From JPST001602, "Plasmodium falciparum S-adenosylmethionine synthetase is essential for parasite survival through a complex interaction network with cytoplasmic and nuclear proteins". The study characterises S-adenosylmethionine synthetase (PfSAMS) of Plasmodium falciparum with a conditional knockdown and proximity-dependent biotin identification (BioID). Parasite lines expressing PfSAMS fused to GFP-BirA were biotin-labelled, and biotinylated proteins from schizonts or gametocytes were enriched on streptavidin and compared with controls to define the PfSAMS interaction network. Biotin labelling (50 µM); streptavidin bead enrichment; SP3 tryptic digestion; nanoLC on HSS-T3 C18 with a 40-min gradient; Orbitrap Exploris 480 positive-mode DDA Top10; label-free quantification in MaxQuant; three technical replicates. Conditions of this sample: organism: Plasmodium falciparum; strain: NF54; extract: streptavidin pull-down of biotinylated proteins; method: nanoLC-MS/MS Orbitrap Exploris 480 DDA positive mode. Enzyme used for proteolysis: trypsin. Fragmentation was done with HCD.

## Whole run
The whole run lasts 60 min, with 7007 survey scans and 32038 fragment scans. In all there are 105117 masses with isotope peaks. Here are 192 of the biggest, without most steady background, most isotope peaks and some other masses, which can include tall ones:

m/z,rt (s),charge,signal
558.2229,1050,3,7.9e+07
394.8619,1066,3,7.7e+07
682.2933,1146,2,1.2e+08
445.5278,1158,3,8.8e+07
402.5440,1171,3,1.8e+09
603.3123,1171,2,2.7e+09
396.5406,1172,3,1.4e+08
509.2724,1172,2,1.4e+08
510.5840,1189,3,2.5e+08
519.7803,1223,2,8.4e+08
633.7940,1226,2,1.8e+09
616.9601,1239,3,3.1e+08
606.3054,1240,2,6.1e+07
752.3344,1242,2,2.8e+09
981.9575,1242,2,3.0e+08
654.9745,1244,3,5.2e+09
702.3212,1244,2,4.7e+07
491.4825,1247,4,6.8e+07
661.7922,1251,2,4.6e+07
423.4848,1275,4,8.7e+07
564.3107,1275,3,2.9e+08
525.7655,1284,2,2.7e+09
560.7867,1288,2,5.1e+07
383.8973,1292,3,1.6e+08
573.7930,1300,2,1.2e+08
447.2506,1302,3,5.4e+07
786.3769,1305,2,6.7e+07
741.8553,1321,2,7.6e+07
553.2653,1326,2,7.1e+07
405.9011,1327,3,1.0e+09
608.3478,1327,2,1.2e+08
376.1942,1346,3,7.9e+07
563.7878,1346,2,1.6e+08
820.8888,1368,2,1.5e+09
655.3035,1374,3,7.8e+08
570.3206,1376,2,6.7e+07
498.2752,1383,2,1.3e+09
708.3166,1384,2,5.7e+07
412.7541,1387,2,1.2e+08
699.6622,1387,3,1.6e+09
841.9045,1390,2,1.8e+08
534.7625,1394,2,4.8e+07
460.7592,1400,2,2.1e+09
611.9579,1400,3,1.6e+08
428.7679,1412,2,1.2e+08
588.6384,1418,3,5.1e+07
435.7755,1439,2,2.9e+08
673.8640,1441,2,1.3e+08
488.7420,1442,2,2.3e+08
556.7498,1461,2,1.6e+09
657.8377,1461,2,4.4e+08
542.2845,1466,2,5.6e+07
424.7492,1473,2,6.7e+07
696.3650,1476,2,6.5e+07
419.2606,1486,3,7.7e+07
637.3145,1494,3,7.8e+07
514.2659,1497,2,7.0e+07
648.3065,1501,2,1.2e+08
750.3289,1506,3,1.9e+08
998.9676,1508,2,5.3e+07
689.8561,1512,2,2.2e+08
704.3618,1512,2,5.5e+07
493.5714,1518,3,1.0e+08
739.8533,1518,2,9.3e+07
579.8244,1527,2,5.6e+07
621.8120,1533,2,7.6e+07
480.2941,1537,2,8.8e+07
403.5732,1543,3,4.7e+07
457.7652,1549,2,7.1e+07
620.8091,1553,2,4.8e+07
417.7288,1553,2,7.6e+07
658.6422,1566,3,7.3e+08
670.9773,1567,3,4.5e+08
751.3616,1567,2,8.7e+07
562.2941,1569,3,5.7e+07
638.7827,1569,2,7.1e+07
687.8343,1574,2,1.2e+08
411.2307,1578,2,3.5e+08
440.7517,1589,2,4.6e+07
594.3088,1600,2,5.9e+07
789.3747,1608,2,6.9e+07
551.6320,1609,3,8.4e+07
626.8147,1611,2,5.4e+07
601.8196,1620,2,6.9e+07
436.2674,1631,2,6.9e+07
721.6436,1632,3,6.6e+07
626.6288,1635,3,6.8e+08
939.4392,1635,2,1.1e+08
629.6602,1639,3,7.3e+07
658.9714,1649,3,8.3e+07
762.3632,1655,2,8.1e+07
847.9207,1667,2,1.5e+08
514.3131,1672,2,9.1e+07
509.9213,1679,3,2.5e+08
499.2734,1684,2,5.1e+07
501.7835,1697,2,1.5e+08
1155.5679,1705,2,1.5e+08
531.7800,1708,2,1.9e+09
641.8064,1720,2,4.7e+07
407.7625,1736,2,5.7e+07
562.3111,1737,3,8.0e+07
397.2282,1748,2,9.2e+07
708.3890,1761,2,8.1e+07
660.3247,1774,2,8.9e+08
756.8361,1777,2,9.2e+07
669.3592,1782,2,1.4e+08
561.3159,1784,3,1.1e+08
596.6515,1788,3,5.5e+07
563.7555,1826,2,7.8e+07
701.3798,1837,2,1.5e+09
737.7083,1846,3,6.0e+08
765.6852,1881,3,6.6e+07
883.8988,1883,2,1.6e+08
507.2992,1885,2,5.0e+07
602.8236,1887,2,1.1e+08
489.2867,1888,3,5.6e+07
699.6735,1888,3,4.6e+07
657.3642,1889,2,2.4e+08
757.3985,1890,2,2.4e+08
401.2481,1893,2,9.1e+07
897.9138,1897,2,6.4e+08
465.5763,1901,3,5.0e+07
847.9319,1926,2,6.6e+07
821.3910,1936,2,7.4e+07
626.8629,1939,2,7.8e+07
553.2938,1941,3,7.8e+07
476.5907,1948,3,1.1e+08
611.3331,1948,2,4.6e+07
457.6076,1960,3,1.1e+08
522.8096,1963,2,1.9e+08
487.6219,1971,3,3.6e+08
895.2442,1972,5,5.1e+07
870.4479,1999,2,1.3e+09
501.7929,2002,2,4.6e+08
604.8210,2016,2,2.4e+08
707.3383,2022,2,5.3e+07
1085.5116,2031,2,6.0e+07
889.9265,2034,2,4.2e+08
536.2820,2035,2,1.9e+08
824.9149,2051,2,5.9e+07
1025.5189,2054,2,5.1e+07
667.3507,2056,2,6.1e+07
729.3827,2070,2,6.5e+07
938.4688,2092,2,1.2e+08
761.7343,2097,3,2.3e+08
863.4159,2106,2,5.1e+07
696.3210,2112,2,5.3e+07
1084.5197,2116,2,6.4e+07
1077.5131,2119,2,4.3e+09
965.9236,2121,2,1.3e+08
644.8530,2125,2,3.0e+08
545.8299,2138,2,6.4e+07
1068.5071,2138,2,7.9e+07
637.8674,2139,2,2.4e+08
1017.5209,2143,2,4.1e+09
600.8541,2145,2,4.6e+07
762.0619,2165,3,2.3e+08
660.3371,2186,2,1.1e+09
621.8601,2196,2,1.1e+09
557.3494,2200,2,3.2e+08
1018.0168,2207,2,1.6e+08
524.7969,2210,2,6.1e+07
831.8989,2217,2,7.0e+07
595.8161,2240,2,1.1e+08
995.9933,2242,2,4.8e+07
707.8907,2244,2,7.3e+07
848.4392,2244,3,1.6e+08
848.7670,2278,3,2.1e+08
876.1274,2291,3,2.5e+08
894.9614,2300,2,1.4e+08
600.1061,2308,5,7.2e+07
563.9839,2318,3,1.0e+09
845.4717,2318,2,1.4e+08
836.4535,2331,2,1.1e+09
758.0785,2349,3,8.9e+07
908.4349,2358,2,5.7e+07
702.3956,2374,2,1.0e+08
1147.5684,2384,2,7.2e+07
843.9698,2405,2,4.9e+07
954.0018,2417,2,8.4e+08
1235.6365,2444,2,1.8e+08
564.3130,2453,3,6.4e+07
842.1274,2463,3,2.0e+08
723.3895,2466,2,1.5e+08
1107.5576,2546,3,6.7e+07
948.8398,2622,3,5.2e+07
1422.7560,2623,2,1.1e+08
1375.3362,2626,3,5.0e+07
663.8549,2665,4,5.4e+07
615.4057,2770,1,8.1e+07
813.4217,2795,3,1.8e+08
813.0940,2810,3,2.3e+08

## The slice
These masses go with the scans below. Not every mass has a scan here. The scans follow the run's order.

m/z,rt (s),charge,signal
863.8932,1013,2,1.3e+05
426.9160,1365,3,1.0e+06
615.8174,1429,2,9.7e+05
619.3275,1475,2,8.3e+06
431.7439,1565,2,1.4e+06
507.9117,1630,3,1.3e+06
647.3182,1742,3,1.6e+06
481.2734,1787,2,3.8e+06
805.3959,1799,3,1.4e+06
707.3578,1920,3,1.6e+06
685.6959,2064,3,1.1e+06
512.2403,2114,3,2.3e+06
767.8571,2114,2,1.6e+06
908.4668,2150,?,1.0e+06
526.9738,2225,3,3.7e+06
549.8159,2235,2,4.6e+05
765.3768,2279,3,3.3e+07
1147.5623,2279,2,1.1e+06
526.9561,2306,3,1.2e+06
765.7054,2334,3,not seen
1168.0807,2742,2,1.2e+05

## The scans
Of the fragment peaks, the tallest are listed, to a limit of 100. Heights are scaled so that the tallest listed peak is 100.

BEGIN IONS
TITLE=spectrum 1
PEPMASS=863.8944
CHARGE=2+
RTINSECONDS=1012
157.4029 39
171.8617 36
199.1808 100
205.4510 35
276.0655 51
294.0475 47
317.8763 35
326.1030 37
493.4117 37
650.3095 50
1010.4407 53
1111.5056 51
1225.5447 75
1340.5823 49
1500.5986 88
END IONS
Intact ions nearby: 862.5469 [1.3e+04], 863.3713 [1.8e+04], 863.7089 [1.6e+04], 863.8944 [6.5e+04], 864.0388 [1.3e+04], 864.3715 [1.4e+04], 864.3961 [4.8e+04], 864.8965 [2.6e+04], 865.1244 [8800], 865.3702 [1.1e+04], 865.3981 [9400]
Potential peptides:
1. IIC[+57.0215]DNTTC[+57.0215]VNNTSSK (confidence 0.90)
Explained peaks:
199.18 → a2
276.07 → internal C[+57.0215]D
650.31 → y6
1010.44 → y9
1111.51 → y10
1225.54 → y11
1340.58 → y12
1500.60 → y13

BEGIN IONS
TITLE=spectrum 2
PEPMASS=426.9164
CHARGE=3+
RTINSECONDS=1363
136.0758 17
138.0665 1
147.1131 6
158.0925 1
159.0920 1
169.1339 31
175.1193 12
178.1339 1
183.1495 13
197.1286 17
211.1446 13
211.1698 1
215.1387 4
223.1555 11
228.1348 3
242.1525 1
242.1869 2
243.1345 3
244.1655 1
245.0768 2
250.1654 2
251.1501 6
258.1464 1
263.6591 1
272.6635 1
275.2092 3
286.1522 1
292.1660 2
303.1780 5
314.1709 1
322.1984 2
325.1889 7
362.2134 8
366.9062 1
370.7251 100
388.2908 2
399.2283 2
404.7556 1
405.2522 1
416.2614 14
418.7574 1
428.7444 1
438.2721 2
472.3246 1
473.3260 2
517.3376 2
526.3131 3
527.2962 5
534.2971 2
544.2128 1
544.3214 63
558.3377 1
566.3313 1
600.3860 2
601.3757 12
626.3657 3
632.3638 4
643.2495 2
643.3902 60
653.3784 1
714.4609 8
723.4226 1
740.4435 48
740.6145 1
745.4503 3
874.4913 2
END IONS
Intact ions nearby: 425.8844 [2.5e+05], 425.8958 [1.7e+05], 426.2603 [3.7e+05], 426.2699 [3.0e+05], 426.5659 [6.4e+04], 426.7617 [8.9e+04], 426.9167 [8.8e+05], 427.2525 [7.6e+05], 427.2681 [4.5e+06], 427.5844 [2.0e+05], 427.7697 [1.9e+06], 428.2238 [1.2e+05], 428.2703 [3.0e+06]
Potential peptides:
1. YKLEIDEIKK (confidence 0.90)
Explained peaks:
136.08 → imm(Y)
147.11 → y1
250.17 → y4-H2O++
275.21 → y2
292.17 → b2
388.29 → y3
405.25 → b3
428.74 → y7-H2O++
517.34 → y4
534.30 → b4
558.34 → y9++
632.36 → y5
745.45 → y6
874.49 → y7
Probable co-eluting peptide: LPVQLQR (2+), giving y1 175.12, b2 211.14, y2 303.18, y3 416.26, b4 438.27, y4 544.32, y5 643.39, y6 740.44

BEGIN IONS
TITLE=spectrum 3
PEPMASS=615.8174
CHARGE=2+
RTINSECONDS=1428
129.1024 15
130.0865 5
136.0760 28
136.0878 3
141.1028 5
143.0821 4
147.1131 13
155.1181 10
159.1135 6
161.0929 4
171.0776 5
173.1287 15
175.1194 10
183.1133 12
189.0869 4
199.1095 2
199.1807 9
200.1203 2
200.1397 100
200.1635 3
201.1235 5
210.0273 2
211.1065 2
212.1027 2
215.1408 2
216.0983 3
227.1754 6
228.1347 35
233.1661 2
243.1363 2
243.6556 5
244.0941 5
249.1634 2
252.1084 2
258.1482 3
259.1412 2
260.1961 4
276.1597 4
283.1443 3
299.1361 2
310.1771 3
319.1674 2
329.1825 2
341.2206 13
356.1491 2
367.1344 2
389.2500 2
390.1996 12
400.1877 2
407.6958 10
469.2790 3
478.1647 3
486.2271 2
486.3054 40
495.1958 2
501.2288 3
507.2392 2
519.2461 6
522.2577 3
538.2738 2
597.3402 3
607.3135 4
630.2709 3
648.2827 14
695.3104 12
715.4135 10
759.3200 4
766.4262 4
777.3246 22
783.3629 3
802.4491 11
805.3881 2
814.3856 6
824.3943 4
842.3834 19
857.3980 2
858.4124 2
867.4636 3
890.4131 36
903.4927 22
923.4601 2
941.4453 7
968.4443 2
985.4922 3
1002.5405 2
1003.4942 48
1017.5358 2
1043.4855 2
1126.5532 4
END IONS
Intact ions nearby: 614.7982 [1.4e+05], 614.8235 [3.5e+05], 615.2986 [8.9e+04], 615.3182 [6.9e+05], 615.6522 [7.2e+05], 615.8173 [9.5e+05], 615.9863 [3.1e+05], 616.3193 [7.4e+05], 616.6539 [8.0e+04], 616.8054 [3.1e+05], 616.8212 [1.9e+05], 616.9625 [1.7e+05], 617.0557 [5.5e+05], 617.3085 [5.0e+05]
Potential peptides:
1. NILLEEENEK (confidence 0.99)
Explained peaks:
129.10 → y1-H2O
130.09 → y1-NH3
147.11 → y1
199.18 → internal IL-CO
200.14 → a2
211.11 → b2-NH3
215.14 → internal LE-CO
216.10 → internal EN-CO
227.18 → internal IL
228.13 → b2
243.14 → internal LE
244.09 → internal EN
258.15 → y2-H2O
276.16 → y2
341.22 → b3
390.20 → y3
501.23 → y4-H2O
519.25 → y4
630.27 → y5-H2O
648.28 → y5
759.32 → y6-H2O
777.32 → y6
824.39 → b7-NH3
890.41 → y7
985.49 → y8-H2O
1003.49 → y8
Probable co-eluting peptide: SIQHNDFVTSTQPLTR (3+), giving y1 175.12, b2 201.12, b3 329.18, y3 389.25, y4 486.31, b6 695.31, y6 715.41, y7 802.45, b7 842.38, y8 903.49, b8 941.45

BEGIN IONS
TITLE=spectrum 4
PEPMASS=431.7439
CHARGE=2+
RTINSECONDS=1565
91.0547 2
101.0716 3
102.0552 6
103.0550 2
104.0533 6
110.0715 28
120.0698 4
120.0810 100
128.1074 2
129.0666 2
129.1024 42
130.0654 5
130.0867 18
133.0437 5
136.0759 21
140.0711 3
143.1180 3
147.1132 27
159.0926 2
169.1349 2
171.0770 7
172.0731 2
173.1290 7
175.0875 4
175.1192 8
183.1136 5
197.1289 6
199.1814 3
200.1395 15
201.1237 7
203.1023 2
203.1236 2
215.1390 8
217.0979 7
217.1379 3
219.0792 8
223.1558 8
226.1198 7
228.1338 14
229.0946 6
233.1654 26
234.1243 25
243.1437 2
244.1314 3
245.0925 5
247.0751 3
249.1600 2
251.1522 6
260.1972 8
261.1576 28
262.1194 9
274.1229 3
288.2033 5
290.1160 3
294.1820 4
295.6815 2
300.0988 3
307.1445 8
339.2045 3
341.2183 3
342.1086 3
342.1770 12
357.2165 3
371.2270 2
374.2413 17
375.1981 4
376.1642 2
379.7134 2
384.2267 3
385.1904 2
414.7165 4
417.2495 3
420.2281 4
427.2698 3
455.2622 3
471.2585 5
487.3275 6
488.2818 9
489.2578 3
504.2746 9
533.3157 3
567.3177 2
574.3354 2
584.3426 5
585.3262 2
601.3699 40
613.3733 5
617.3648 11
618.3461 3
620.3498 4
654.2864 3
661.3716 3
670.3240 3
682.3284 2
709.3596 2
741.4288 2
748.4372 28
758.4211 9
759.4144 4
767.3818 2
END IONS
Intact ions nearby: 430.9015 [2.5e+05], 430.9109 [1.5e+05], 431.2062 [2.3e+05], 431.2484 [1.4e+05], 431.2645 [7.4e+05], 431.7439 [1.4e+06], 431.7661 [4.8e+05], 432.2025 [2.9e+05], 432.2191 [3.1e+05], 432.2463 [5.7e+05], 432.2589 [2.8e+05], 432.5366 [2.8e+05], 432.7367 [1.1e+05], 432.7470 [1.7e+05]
Potential peptides:
1. NFNILNK (confidence 0.90)
Explained peaks:
120.08 → imm(F)
129.10 → y1-H2O
130.09 → y1-NH3
147.11 → y1
234.12 → a2
244.13 → y2-NH3
245.09 → b2-NH3
261.16 → y2
262.12 → b2
341.22 → internal NIL
357.22 → y3-NH3
374.24 → y3
376.16 → b3
455.26 → internal NILN
487.33 → y4
584.34 → y5-NH3
601.37 → y5
748.44 → y6

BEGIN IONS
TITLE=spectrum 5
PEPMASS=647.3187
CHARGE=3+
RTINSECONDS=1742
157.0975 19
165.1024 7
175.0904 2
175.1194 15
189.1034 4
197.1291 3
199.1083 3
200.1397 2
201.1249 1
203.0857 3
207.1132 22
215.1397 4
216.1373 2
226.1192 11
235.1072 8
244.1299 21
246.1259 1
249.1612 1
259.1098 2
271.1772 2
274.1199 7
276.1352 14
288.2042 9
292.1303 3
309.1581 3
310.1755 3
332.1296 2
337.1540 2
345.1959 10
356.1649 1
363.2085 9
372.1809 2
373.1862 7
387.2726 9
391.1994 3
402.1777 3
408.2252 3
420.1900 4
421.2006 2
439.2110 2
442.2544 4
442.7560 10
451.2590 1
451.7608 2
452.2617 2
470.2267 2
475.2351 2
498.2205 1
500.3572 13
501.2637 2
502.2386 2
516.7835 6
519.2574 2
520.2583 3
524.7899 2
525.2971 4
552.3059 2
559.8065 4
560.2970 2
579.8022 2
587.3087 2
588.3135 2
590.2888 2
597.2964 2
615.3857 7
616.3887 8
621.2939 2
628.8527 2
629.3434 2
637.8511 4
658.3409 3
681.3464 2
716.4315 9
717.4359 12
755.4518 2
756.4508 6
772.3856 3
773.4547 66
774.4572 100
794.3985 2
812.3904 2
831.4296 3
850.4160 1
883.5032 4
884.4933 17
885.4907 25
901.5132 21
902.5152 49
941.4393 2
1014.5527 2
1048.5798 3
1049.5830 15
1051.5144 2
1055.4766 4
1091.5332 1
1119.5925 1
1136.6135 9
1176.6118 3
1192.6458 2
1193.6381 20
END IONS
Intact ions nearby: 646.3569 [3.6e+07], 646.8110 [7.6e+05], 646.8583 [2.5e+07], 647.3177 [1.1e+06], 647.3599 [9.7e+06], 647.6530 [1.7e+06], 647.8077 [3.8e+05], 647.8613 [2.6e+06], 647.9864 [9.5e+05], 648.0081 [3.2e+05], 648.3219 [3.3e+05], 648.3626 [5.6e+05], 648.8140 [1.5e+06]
Potential peptides:
1. KSEELANLNEMELEYK (confidence 0.90)
Explained peaks:
199.11 → b2-NH3
216.14 → b2
310.18 → y2
421.20 → y3-H2O
439.21 → y3
552.31 → y4
587.31 → b5
621.29 → b11-H2O++
658.34 → b6
681.35 → y5
772.39 → b7
812.39 → y6
941.44 → y7
1055.48 → y8
Probable co-eluting peptide: VGSFQGTDIVIR (2+), giving b2 157.10, y1 175.12, b3 244.13, y2 288.20, y3 387.27, b4 391.20, y4 500.36, b5 519.26, y5 615.39, y6 716.43, y7 773.45, y8 901.51, y9 1048.58, y11 1192.65

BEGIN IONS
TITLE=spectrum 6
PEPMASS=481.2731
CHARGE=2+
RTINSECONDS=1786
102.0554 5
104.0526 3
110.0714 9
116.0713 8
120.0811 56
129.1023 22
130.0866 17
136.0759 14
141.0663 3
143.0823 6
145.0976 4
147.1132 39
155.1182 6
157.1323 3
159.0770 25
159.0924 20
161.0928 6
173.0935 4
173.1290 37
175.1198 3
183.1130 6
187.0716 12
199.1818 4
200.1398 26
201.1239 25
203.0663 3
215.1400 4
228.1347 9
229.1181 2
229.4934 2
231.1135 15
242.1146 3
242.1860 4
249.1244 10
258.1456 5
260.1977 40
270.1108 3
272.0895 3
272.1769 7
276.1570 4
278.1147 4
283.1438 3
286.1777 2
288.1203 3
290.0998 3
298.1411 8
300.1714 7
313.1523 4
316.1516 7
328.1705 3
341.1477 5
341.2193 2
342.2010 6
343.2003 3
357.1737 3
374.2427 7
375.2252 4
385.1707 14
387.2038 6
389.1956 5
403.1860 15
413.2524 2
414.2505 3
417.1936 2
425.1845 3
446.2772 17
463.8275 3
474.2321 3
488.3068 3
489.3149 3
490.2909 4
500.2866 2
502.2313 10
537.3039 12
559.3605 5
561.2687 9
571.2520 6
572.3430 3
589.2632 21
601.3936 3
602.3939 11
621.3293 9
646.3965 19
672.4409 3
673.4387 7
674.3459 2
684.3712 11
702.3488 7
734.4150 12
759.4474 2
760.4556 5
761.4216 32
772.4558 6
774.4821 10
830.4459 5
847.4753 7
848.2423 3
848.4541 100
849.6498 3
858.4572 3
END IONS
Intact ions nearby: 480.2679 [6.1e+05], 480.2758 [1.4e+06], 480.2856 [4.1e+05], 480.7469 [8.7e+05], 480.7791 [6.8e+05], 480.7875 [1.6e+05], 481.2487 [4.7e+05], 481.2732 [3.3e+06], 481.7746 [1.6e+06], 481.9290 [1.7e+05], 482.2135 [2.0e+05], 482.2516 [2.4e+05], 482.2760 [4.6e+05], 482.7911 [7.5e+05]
Potential peptides:
1. ISDSLWIK (confidence 0.99)
Explained peaks:
129.10 → y1-H2O
130.09 → y1-NH3
147.11 → y1
159.09 → imm(W)
173.13 → a2
183.11 → b2-H2O
201.12 → b2
203.07 → internal SD
242.19 → y2-H2O
260.20 → y2
272.09 → internal SDS-H2O
272.18 → internal LW-CO
290.10 → internal SDS
298.14 → b3-H2O
300.17 → internal LW
316.15 → b3
385.17 → b4-H2O
387.20 → internal SLW
403.19 → b4
446.28 → y3
500.29 → internal SLWI
502.23 → internal DSLW
559.36 → y4
646.40 → y5
702.35 → b6
761.42 → y6
830.45 → y7-H2O
848.45 → y7

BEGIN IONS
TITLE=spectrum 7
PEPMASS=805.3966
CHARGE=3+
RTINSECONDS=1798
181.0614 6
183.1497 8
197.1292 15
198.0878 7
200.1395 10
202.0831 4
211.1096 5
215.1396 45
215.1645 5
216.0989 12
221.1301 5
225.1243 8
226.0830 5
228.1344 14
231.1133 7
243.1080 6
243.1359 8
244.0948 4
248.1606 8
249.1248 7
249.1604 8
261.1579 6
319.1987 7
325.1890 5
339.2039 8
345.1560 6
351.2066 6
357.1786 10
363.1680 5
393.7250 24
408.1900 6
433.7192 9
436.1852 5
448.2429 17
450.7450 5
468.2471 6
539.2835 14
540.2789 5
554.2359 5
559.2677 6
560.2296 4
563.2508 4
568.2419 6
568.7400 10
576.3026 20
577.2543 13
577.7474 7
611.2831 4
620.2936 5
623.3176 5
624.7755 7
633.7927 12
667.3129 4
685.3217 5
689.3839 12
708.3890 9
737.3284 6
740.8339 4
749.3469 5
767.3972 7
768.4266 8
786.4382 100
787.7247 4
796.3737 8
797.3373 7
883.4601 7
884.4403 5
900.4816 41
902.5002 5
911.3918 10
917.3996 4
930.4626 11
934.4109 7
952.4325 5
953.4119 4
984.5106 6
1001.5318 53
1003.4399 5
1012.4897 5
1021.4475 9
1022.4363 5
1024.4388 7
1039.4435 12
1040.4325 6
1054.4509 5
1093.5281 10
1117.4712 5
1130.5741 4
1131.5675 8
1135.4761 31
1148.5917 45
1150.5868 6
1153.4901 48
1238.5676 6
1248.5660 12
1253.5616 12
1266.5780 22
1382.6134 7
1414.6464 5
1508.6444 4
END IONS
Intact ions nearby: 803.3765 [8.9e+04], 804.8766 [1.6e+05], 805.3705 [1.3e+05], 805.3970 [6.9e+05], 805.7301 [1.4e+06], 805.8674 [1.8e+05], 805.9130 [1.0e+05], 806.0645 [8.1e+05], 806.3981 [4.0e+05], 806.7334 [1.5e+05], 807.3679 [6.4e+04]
Potential peptides:
1. EINNEHTNSNIFTNPLQEATK (confidence 0.99)
Explained peaks:
198.09 → internal TN-H2O
200.14 → internal IN-CO
202.08 → internal NS
215.14 → a2
216.10 → internal TN
221.13 → internal FT-CO
225.12 → b2-H2O
226.08 → internal NE-H2O
228.13 → internal IN
231.11 → internal FT-H2O
243.14 → b2
244.09 → internal NE
248.16 → y2
249.12 → internal FT
319.20 → y3
325.19 → internal NPL
339.20 → internal PLQ
345.16 → internal FTN-H2O
357.18 → b3
363.17 → internal FTN
393.73 → y7++
448.24 → y4
450.75 → y8++
468.25 → internal PLQE
539.28 → internal PLQEA
568.24 → b10-H2O++
568.74 → b10-NH3++
576.30 → y5
577.25 → b10++
633.79 → b11++
689.38 → y6
737.33 → b6
768.43 → y7-H2O
786.44 → y7
883.46 → y8-NH3
900.48 → y8
934.41 → b8-H2O
984.51 → y9-NH3
1001.53 → y9
1021.45 → b9-H2O
1039.44 → b9
1131.57 → y10-NH3
1135.48 → b10-H2O
1148.59 → y10
1153.49 → b10
1248.57 → b11-H2O
1266.58 → b11

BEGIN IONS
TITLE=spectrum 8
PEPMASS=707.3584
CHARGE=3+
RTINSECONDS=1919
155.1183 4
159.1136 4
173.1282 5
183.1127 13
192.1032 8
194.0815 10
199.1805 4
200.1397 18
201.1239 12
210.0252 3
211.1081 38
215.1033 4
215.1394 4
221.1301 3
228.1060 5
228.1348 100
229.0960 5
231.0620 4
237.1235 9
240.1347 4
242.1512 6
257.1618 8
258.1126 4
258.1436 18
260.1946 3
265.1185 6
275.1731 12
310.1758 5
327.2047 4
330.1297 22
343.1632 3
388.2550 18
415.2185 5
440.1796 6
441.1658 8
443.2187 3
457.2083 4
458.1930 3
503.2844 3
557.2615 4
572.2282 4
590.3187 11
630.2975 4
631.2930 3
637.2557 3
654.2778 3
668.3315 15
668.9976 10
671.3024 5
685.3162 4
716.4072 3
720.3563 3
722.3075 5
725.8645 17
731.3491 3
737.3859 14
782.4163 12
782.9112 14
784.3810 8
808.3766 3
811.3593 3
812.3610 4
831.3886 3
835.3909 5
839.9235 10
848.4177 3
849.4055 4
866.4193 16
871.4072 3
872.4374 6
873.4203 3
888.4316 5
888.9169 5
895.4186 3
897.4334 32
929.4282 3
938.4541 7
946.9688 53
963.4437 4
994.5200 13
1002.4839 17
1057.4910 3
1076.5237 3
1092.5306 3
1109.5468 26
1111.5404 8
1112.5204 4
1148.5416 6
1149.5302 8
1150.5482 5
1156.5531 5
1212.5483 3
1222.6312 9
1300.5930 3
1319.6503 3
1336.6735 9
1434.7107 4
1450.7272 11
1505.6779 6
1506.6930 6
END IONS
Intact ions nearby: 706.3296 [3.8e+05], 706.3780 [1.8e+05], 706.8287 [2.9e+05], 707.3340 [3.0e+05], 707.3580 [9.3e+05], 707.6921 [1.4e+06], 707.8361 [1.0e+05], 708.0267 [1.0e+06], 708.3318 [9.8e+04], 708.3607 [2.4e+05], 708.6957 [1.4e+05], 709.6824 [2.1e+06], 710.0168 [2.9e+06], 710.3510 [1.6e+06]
Potential peptides:
1. VQVDDINNIDKEFSDLQK (confidence 0.99)
Explained peaks:
200.14 → a2
211.11 → b2-NH3
215.10 → internal VD
228.13 → b2
229.10 → internal NN
231.06 → internal DD
242.15 → internal LQ
257.16 → y2-H2O
258.14 → y2-NH3
275.17 → y2
310.18 → b3-NH3
327.20 → b3
330.13 → internal VDD
343.16 → internal QVD
388.26 → y3
443.22 → internal VDDI
457.21 → internal DINN
458.19 → internal QVDD
503.28 → y4
557.26 → b5
590.32 → y5
720.36 → y6-NH3
725.86 → y12++
737.39 → y6
782.42 → y13++
782.91 → y13++ iso1
784.38 → b7
831.39 → y14-NH3++
839.92 → y14++
848.42 → y7-H2O
849.41 → y7-NH3
866.42 → y7
888.43 → y15-H2O++
888.92 → y15-NH3++
897.43 → y15++
938.45 → y16-NH3++
946.97 → y16++
994.52 → y8
1002.48 → y17-NH3++
1092.53 → y9-NH3
1109.55 → y9
1222.63 → y10
1319.65 → y11-NH3
1336.67 → y11
1450.73 → y12

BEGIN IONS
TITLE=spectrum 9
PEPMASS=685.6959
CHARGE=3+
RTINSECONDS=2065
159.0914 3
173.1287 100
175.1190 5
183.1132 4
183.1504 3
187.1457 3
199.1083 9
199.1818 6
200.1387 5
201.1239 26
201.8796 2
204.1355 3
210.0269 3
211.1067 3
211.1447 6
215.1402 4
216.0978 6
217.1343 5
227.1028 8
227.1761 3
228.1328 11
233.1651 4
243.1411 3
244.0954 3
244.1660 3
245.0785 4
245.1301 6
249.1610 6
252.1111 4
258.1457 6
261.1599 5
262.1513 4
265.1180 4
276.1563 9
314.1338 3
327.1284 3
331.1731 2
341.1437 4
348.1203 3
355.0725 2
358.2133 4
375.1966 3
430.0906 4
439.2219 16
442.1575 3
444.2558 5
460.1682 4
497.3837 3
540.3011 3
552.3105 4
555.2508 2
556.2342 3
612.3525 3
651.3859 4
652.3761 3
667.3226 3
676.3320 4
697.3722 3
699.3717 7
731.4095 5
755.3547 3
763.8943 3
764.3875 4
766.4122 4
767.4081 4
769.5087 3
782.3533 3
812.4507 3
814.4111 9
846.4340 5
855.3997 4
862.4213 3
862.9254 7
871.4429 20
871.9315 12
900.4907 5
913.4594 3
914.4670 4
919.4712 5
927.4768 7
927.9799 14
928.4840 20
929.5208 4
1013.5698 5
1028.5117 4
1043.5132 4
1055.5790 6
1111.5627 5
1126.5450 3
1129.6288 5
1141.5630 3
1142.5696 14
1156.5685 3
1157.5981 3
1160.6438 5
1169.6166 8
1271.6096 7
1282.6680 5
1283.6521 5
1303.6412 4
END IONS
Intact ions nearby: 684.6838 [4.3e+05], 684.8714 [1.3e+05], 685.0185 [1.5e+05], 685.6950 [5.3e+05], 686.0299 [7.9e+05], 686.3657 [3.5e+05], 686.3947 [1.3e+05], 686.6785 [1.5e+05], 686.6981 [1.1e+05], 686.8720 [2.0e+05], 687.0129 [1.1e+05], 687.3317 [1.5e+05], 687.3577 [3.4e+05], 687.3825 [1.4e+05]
Potential peptides:
1. SIINTDEINKDIFIYEK (confidence 0.99)
Explained peaks:
173.13 → a2
183.11 → b2-H2O
199.18 → internal II-CO
200.14 → internal IN-CO
201.12 → b2
211.11 → y3-H2O++
216.10 → internal NT
227.18 → internal II
228.13 → internal IN
233.17 → internal IF-CO
245.08 → internal DE
258.15 → y2-H2O
261.16 → internal IF
276.16 → y2
439.22 → y3
460.17 → internal NTDE
552.31 → y4
697.37 → y11-H2O++
699.37 → y5
755.35 → b7-H2O
763.89 → y12++
812.45 → y6
814.41 → y13++
862.42 → y14-H2O++
862.93 → y14-NH3++
871.44 → y14++
919.47 → y15-NH3++
927.48 → y7
927.98 → y15++
928.48 → y15++ iso1
1055.58 → y8
1111.56 → b10-NH3
1169.62 → y9

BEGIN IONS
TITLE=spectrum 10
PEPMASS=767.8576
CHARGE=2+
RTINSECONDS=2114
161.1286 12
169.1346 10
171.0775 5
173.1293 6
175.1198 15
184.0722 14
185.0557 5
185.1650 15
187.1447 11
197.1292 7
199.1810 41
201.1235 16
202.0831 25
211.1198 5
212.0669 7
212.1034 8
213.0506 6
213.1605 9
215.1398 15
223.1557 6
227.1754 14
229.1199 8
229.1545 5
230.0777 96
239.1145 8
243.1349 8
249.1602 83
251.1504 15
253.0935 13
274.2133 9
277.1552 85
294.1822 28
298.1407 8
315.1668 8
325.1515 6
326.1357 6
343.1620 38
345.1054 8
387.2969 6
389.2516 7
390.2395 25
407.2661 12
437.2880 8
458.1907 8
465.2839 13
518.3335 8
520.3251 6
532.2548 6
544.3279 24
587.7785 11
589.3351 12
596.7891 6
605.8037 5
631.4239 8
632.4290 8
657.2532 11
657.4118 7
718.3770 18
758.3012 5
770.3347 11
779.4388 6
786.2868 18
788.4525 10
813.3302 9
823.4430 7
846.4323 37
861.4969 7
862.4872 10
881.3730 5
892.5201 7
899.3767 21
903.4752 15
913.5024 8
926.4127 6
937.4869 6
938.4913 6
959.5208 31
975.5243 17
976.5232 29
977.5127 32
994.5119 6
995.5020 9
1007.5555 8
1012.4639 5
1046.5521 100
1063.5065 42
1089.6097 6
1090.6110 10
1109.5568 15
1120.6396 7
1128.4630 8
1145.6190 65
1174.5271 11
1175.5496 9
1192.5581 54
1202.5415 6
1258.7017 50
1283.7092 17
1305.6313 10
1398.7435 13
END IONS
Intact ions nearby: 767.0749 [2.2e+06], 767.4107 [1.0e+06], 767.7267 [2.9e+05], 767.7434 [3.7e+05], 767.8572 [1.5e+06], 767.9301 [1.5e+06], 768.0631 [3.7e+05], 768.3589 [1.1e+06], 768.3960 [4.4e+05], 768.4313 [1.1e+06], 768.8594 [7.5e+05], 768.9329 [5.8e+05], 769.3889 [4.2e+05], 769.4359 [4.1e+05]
Potential peptides:
1. NDIEC[+57.0215]DMLHIFK (confidence 0.99)
Explained peaks:
202.08 → a2
212.07 → b2-H2O
213.05 → b2-NH3
230.08 → b2
277.16 → y2-NH3
294.18 → y2
315.17 → a3
325.15 → b3-H2O
326.14 → b3-NH3
343.16 → b3
390.24 → y3-NH3
407.27 → y3
532.25 → y8++
544.33 → y4
587.78 → y9-H2O++
596.79 → y9++
657.41 → y5
788.45 → y6
903.48 → y7
1063.51 → y8
1128.46 → b9
1174.53 → y9-H2O
1192.56 → y9
1305.63 → y10
Probable co-eluting peptide: YIIVSLQEAETLR (2+), giving y1 175.12, y3 389.25, y5 589.34, y6 718.38, y7 846.43, y8 959.52, y9 1046.55, y10 1145.62, y11 1258.70

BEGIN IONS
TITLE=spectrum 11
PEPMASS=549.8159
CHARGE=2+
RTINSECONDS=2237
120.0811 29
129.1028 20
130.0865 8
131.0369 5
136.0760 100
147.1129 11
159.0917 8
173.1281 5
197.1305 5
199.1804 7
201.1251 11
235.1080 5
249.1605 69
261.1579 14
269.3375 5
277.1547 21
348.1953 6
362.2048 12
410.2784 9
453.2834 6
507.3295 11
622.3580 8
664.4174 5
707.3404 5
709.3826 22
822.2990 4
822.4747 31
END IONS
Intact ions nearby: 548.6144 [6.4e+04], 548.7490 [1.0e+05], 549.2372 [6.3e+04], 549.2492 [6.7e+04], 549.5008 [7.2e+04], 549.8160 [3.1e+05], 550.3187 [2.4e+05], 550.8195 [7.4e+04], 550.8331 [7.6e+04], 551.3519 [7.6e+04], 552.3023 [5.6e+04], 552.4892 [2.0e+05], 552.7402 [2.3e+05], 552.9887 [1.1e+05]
Potential peptides:
1. YLLSFLTNK (confidence 0.99)
Explained peaks:
120.08 → imm(F)
129.10 → y1-H2O
130.09 → y1-NH3
136.08 → imm(Y)
147.11 → y1
173.13 → internal LS-CO
201.13 → internal LS
235.11 → internal SF
249.16 → a2
261.16 → y2
277.15 → b2
348.20 → internal LSF
362.20 → y3
622.36 → y5
709.38 → y6
822.47 → y7

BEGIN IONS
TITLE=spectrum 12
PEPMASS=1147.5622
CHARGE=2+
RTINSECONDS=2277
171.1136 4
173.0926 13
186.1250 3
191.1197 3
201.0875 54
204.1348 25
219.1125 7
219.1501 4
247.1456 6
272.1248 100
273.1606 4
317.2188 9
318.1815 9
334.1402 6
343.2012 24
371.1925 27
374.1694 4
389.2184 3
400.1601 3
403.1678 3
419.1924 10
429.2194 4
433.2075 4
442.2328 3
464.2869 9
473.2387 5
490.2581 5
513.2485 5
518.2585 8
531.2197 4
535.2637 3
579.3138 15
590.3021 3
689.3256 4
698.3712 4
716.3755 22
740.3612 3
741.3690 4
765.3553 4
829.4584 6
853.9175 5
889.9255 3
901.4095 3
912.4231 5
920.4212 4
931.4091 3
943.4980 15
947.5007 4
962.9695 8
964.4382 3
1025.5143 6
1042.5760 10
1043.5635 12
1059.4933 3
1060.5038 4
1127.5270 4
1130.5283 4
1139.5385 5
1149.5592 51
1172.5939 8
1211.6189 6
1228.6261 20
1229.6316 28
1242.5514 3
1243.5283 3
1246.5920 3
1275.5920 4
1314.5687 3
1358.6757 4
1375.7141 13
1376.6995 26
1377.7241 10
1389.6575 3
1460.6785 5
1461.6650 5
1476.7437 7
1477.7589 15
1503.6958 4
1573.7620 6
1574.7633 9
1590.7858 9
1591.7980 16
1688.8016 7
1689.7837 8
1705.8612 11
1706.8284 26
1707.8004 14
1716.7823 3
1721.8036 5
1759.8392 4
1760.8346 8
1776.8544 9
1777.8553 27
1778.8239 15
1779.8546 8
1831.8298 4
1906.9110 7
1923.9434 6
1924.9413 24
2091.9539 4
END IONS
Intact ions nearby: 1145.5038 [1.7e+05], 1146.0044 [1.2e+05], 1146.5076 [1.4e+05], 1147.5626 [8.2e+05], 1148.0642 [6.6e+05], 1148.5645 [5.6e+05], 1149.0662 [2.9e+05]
Potential peptides:
1. AEAVFADNTFGEVNLHDFIGK (confidence 0.99)
Explained peaks:
171.11 → internal AV
173.09 → a2
186.13 → y2-H2O
191.12 → internal FA-CO
201.09 → b2
204.13 → y2
219.11 → internal FA
219.15 → internal VF-CO
247.15 → internal VF
272.12 → b3
317.22 → y3
318.18 → internal AVF
334.14 → internal FAD
371.19 → b4
389.22 → internal AVFA
400.16 → internal HDF
433.21 → internal VFAD
464.29 → y4
513.25 → internal LHDF
518.26 → b5
579.31 → y5
698.37 → y6-H2O
716.38 → y6
829.46 → y7
901.41 → b9-H2O
943.50 → y8
1042.58 → y9
1211.62 → y11-NH3
1228.63 → y11
1229.63 → y11 iso1
1358.68 → y12-NH3
1375.71 → y12
1476.74 → y13
1573.76 → y14-NH3
1574.76 → y14-NH3 iso1
1590.79 → y14
1591.80 → y14 iso1
1688.80 → y15-NH3
1759.84 → y16-NH3
1760.83 → y16-NH3 iso1
1776.85 → y16
1906.91 → y17-NH3
1923.94 → y17

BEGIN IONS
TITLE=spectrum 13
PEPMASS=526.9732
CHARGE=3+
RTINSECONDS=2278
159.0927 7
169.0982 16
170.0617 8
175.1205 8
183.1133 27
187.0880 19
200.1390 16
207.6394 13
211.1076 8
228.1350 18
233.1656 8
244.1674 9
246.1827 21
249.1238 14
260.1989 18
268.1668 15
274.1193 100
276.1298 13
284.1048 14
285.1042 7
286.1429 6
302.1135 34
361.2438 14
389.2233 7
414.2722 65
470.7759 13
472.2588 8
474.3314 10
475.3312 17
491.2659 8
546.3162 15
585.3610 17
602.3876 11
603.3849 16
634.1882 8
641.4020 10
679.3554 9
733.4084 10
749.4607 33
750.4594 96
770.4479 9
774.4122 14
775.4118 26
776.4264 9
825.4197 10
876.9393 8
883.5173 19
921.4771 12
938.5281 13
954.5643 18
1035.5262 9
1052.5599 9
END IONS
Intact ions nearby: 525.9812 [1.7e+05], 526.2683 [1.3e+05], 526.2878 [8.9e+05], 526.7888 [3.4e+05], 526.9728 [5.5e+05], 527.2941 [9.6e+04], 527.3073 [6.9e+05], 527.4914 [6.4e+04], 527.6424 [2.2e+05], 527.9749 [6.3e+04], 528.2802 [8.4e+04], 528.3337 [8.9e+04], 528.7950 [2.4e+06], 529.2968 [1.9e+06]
Potential peptides:
1. LNLFHAIENIPAVK (confidence 0.99)
Explained peaks:
200.14 → a2
207.64 → y4++
211.11 → b2-NH3
228.14 → b2
246.18 → y2
268.17 → internal PAV
414.27 → y4
546.32 → y10++
641.40 → y6
679.36 → b6-NH3
733.41 → y13++
770.45 → y7
883.52 → y8
921.48 → b8-NH3
938.53 → b8
954.56 → y9
1035.53 → b9-NH3
1052.56 → b9

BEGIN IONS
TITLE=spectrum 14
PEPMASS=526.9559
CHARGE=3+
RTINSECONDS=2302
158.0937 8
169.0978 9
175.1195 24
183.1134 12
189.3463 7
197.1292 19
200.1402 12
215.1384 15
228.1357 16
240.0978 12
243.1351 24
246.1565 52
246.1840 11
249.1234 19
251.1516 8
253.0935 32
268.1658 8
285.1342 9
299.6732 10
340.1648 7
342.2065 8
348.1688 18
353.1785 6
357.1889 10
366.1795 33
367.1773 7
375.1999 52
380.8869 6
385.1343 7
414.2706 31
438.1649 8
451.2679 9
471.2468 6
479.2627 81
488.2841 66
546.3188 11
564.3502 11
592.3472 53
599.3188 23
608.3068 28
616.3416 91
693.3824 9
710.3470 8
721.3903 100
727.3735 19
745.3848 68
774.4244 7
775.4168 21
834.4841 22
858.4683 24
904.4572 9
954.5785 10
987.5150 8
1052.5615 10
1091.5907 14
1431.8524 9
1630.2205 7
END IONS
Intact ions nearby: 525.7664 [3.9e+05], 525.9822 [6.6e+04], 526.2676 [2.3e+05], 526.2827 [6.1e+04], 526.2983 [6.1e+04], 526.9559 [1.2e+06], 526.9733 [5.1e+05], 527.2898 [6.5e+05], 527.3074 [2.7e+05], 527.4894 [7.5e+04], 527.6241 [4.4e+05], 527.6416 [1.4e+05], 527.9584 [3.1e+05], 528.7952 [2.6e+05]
Potential peptides:
1. HDLLLELEQLEAR (confidence 0.99)
Explained peaks:
158.09 → y1-NH3
175.12 → y1
215.14 → internal LE-CO
243.14 → internal LE
246.16 → y2
253.09 → b2
299.67 → y5-H2O++
348.17 → b3-H2O
357.19 → y3-H2O
366.18 → b3
375.20 → y3
451.27 → a4
479.26 → b4
488.28 → y4
564.35 → a5
592.35 → b5
599.32 → y5-NH3
616.34 → y5
721.39 → b6
727.37 → y6-H2O
745.38 → y6
858.47 → y7
987.52 → y8

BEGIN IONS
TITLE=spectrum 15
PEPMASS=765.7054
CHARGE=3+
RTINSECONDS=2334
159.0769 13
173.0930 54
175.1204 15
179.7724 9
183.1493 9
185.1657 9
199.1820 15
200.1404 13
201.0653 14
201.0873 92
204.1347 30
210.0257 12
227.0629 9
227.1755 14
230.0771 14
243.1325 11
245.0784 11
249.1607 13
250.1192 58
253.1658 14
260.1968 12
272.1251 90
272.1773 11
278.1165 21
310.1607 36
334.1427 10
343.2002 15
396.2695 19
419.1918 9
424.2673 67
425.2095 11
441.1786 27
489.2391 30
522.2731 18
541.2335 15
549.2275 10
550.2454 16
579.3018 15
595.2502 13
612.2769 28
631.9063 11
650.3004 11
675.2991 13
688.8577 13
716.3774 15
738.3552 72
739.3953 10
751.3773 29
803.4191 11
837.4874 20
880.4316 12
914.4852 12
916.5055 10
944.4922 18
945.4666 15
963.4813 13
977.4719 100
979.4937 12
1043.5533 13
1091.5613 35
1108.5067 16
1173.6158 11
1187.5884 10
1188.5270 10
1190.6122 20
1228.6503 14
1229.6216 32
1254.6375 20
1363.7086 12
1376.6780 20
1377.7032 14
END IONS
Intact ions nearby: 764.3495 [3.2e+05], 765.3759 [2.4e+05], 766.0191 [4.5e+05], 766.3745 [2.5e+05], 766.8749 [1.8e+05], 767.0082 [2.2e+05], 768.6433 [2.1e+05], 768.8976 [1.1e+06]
Compared with scan 12, this peptide measures about 0.98 Da heavier. Shared peaks include scan 12's b2, b3, y2 and y6. Moved by the same mass: scan 12's y8 to 944.49, y9 to 1043.55, y11 to 1229.62, y12 to 1376.68.
Potential peptides:
1. AEAVFADNTFGEVN[+0.9840]LHDFIGK (confidence 0.85)
2. none of these (confidence 0.15)
Explained peaks:
173.09 → a2
201.09 → b2
204.13 → y2
272.13 → b3
334.14 → internal FAD
522.27 → y9++
688.86 → y12++
716.38 → y6
880.43 → y16-H2O++
944.49 → y8
1043.55 → y9
1229.62 → y11
1376.68 → y12

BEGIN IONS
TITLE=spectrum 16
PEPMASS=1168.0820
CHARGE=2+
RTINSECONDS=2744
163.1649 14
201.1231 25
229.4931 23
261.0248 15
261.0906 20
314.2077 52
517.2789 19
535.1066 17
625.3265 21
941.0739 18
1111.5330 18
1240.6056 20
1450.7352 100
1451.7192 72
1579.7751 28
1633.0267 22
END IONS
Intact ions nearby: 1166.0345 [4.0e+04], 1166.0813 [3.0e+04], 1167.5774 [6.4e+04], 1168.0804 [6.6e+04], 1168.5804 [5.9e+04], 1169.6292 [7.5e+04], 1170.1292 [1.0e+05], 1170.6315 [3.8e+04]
Potential peptides:
1. SILYFMEPLEC[+57.0215]VNIYESVK with an M+1 precursor (confidence 0.90)
Explained peaks:
201.12 → b2
261.09 → internal ME
314.21 → b3
625.33 → y5
1111.53 → y9
1240.61 → y10
1450.74 → y12
1579.78 → y13

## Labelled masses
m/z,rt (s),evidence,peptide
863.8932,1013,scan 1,IIC[+57.0215]DNTTC[+57.0215]VNNTSSK
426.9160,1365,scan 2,YKLEIDEIKK
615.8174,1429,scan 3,NILLEEENEK
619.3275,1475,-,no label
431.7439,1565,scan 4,NFNILNK
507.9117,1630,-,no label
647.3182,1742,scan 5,KSEELANLNEMELEYK
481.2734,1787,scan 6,ISDSLWIK
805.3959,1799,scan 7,EINNEHTNSNIFTNPLQEATK
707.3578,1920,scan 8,VQVDDINNIDKEFSDLQK
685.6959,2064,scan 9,SIINTDEINKDIFIYEK
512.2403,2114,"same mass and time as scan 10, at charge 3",NDIEC[+57.0215]DMLHIFK
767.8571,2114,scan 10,NDIEC[+57.0215]DMLHIFK
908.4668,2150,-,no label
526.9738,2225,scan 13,LNLFHAIENIPAVK
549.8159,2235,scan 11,YLLSFLTNK
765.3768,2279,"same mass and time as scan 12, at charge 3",AEAVFADNTFGEVNLHDFIGK
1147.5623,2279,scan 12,AEAVFADNTFGEVNLHDFIGK
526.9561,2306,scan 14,HDLLLELEQLEAR
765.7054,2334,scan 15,AEAVFADNTFGEVN[+0.9840]LHDFIGK
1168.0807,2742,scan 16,SILYFMEPLEC[+57.0215]VNIYESVK with an M+1 precursor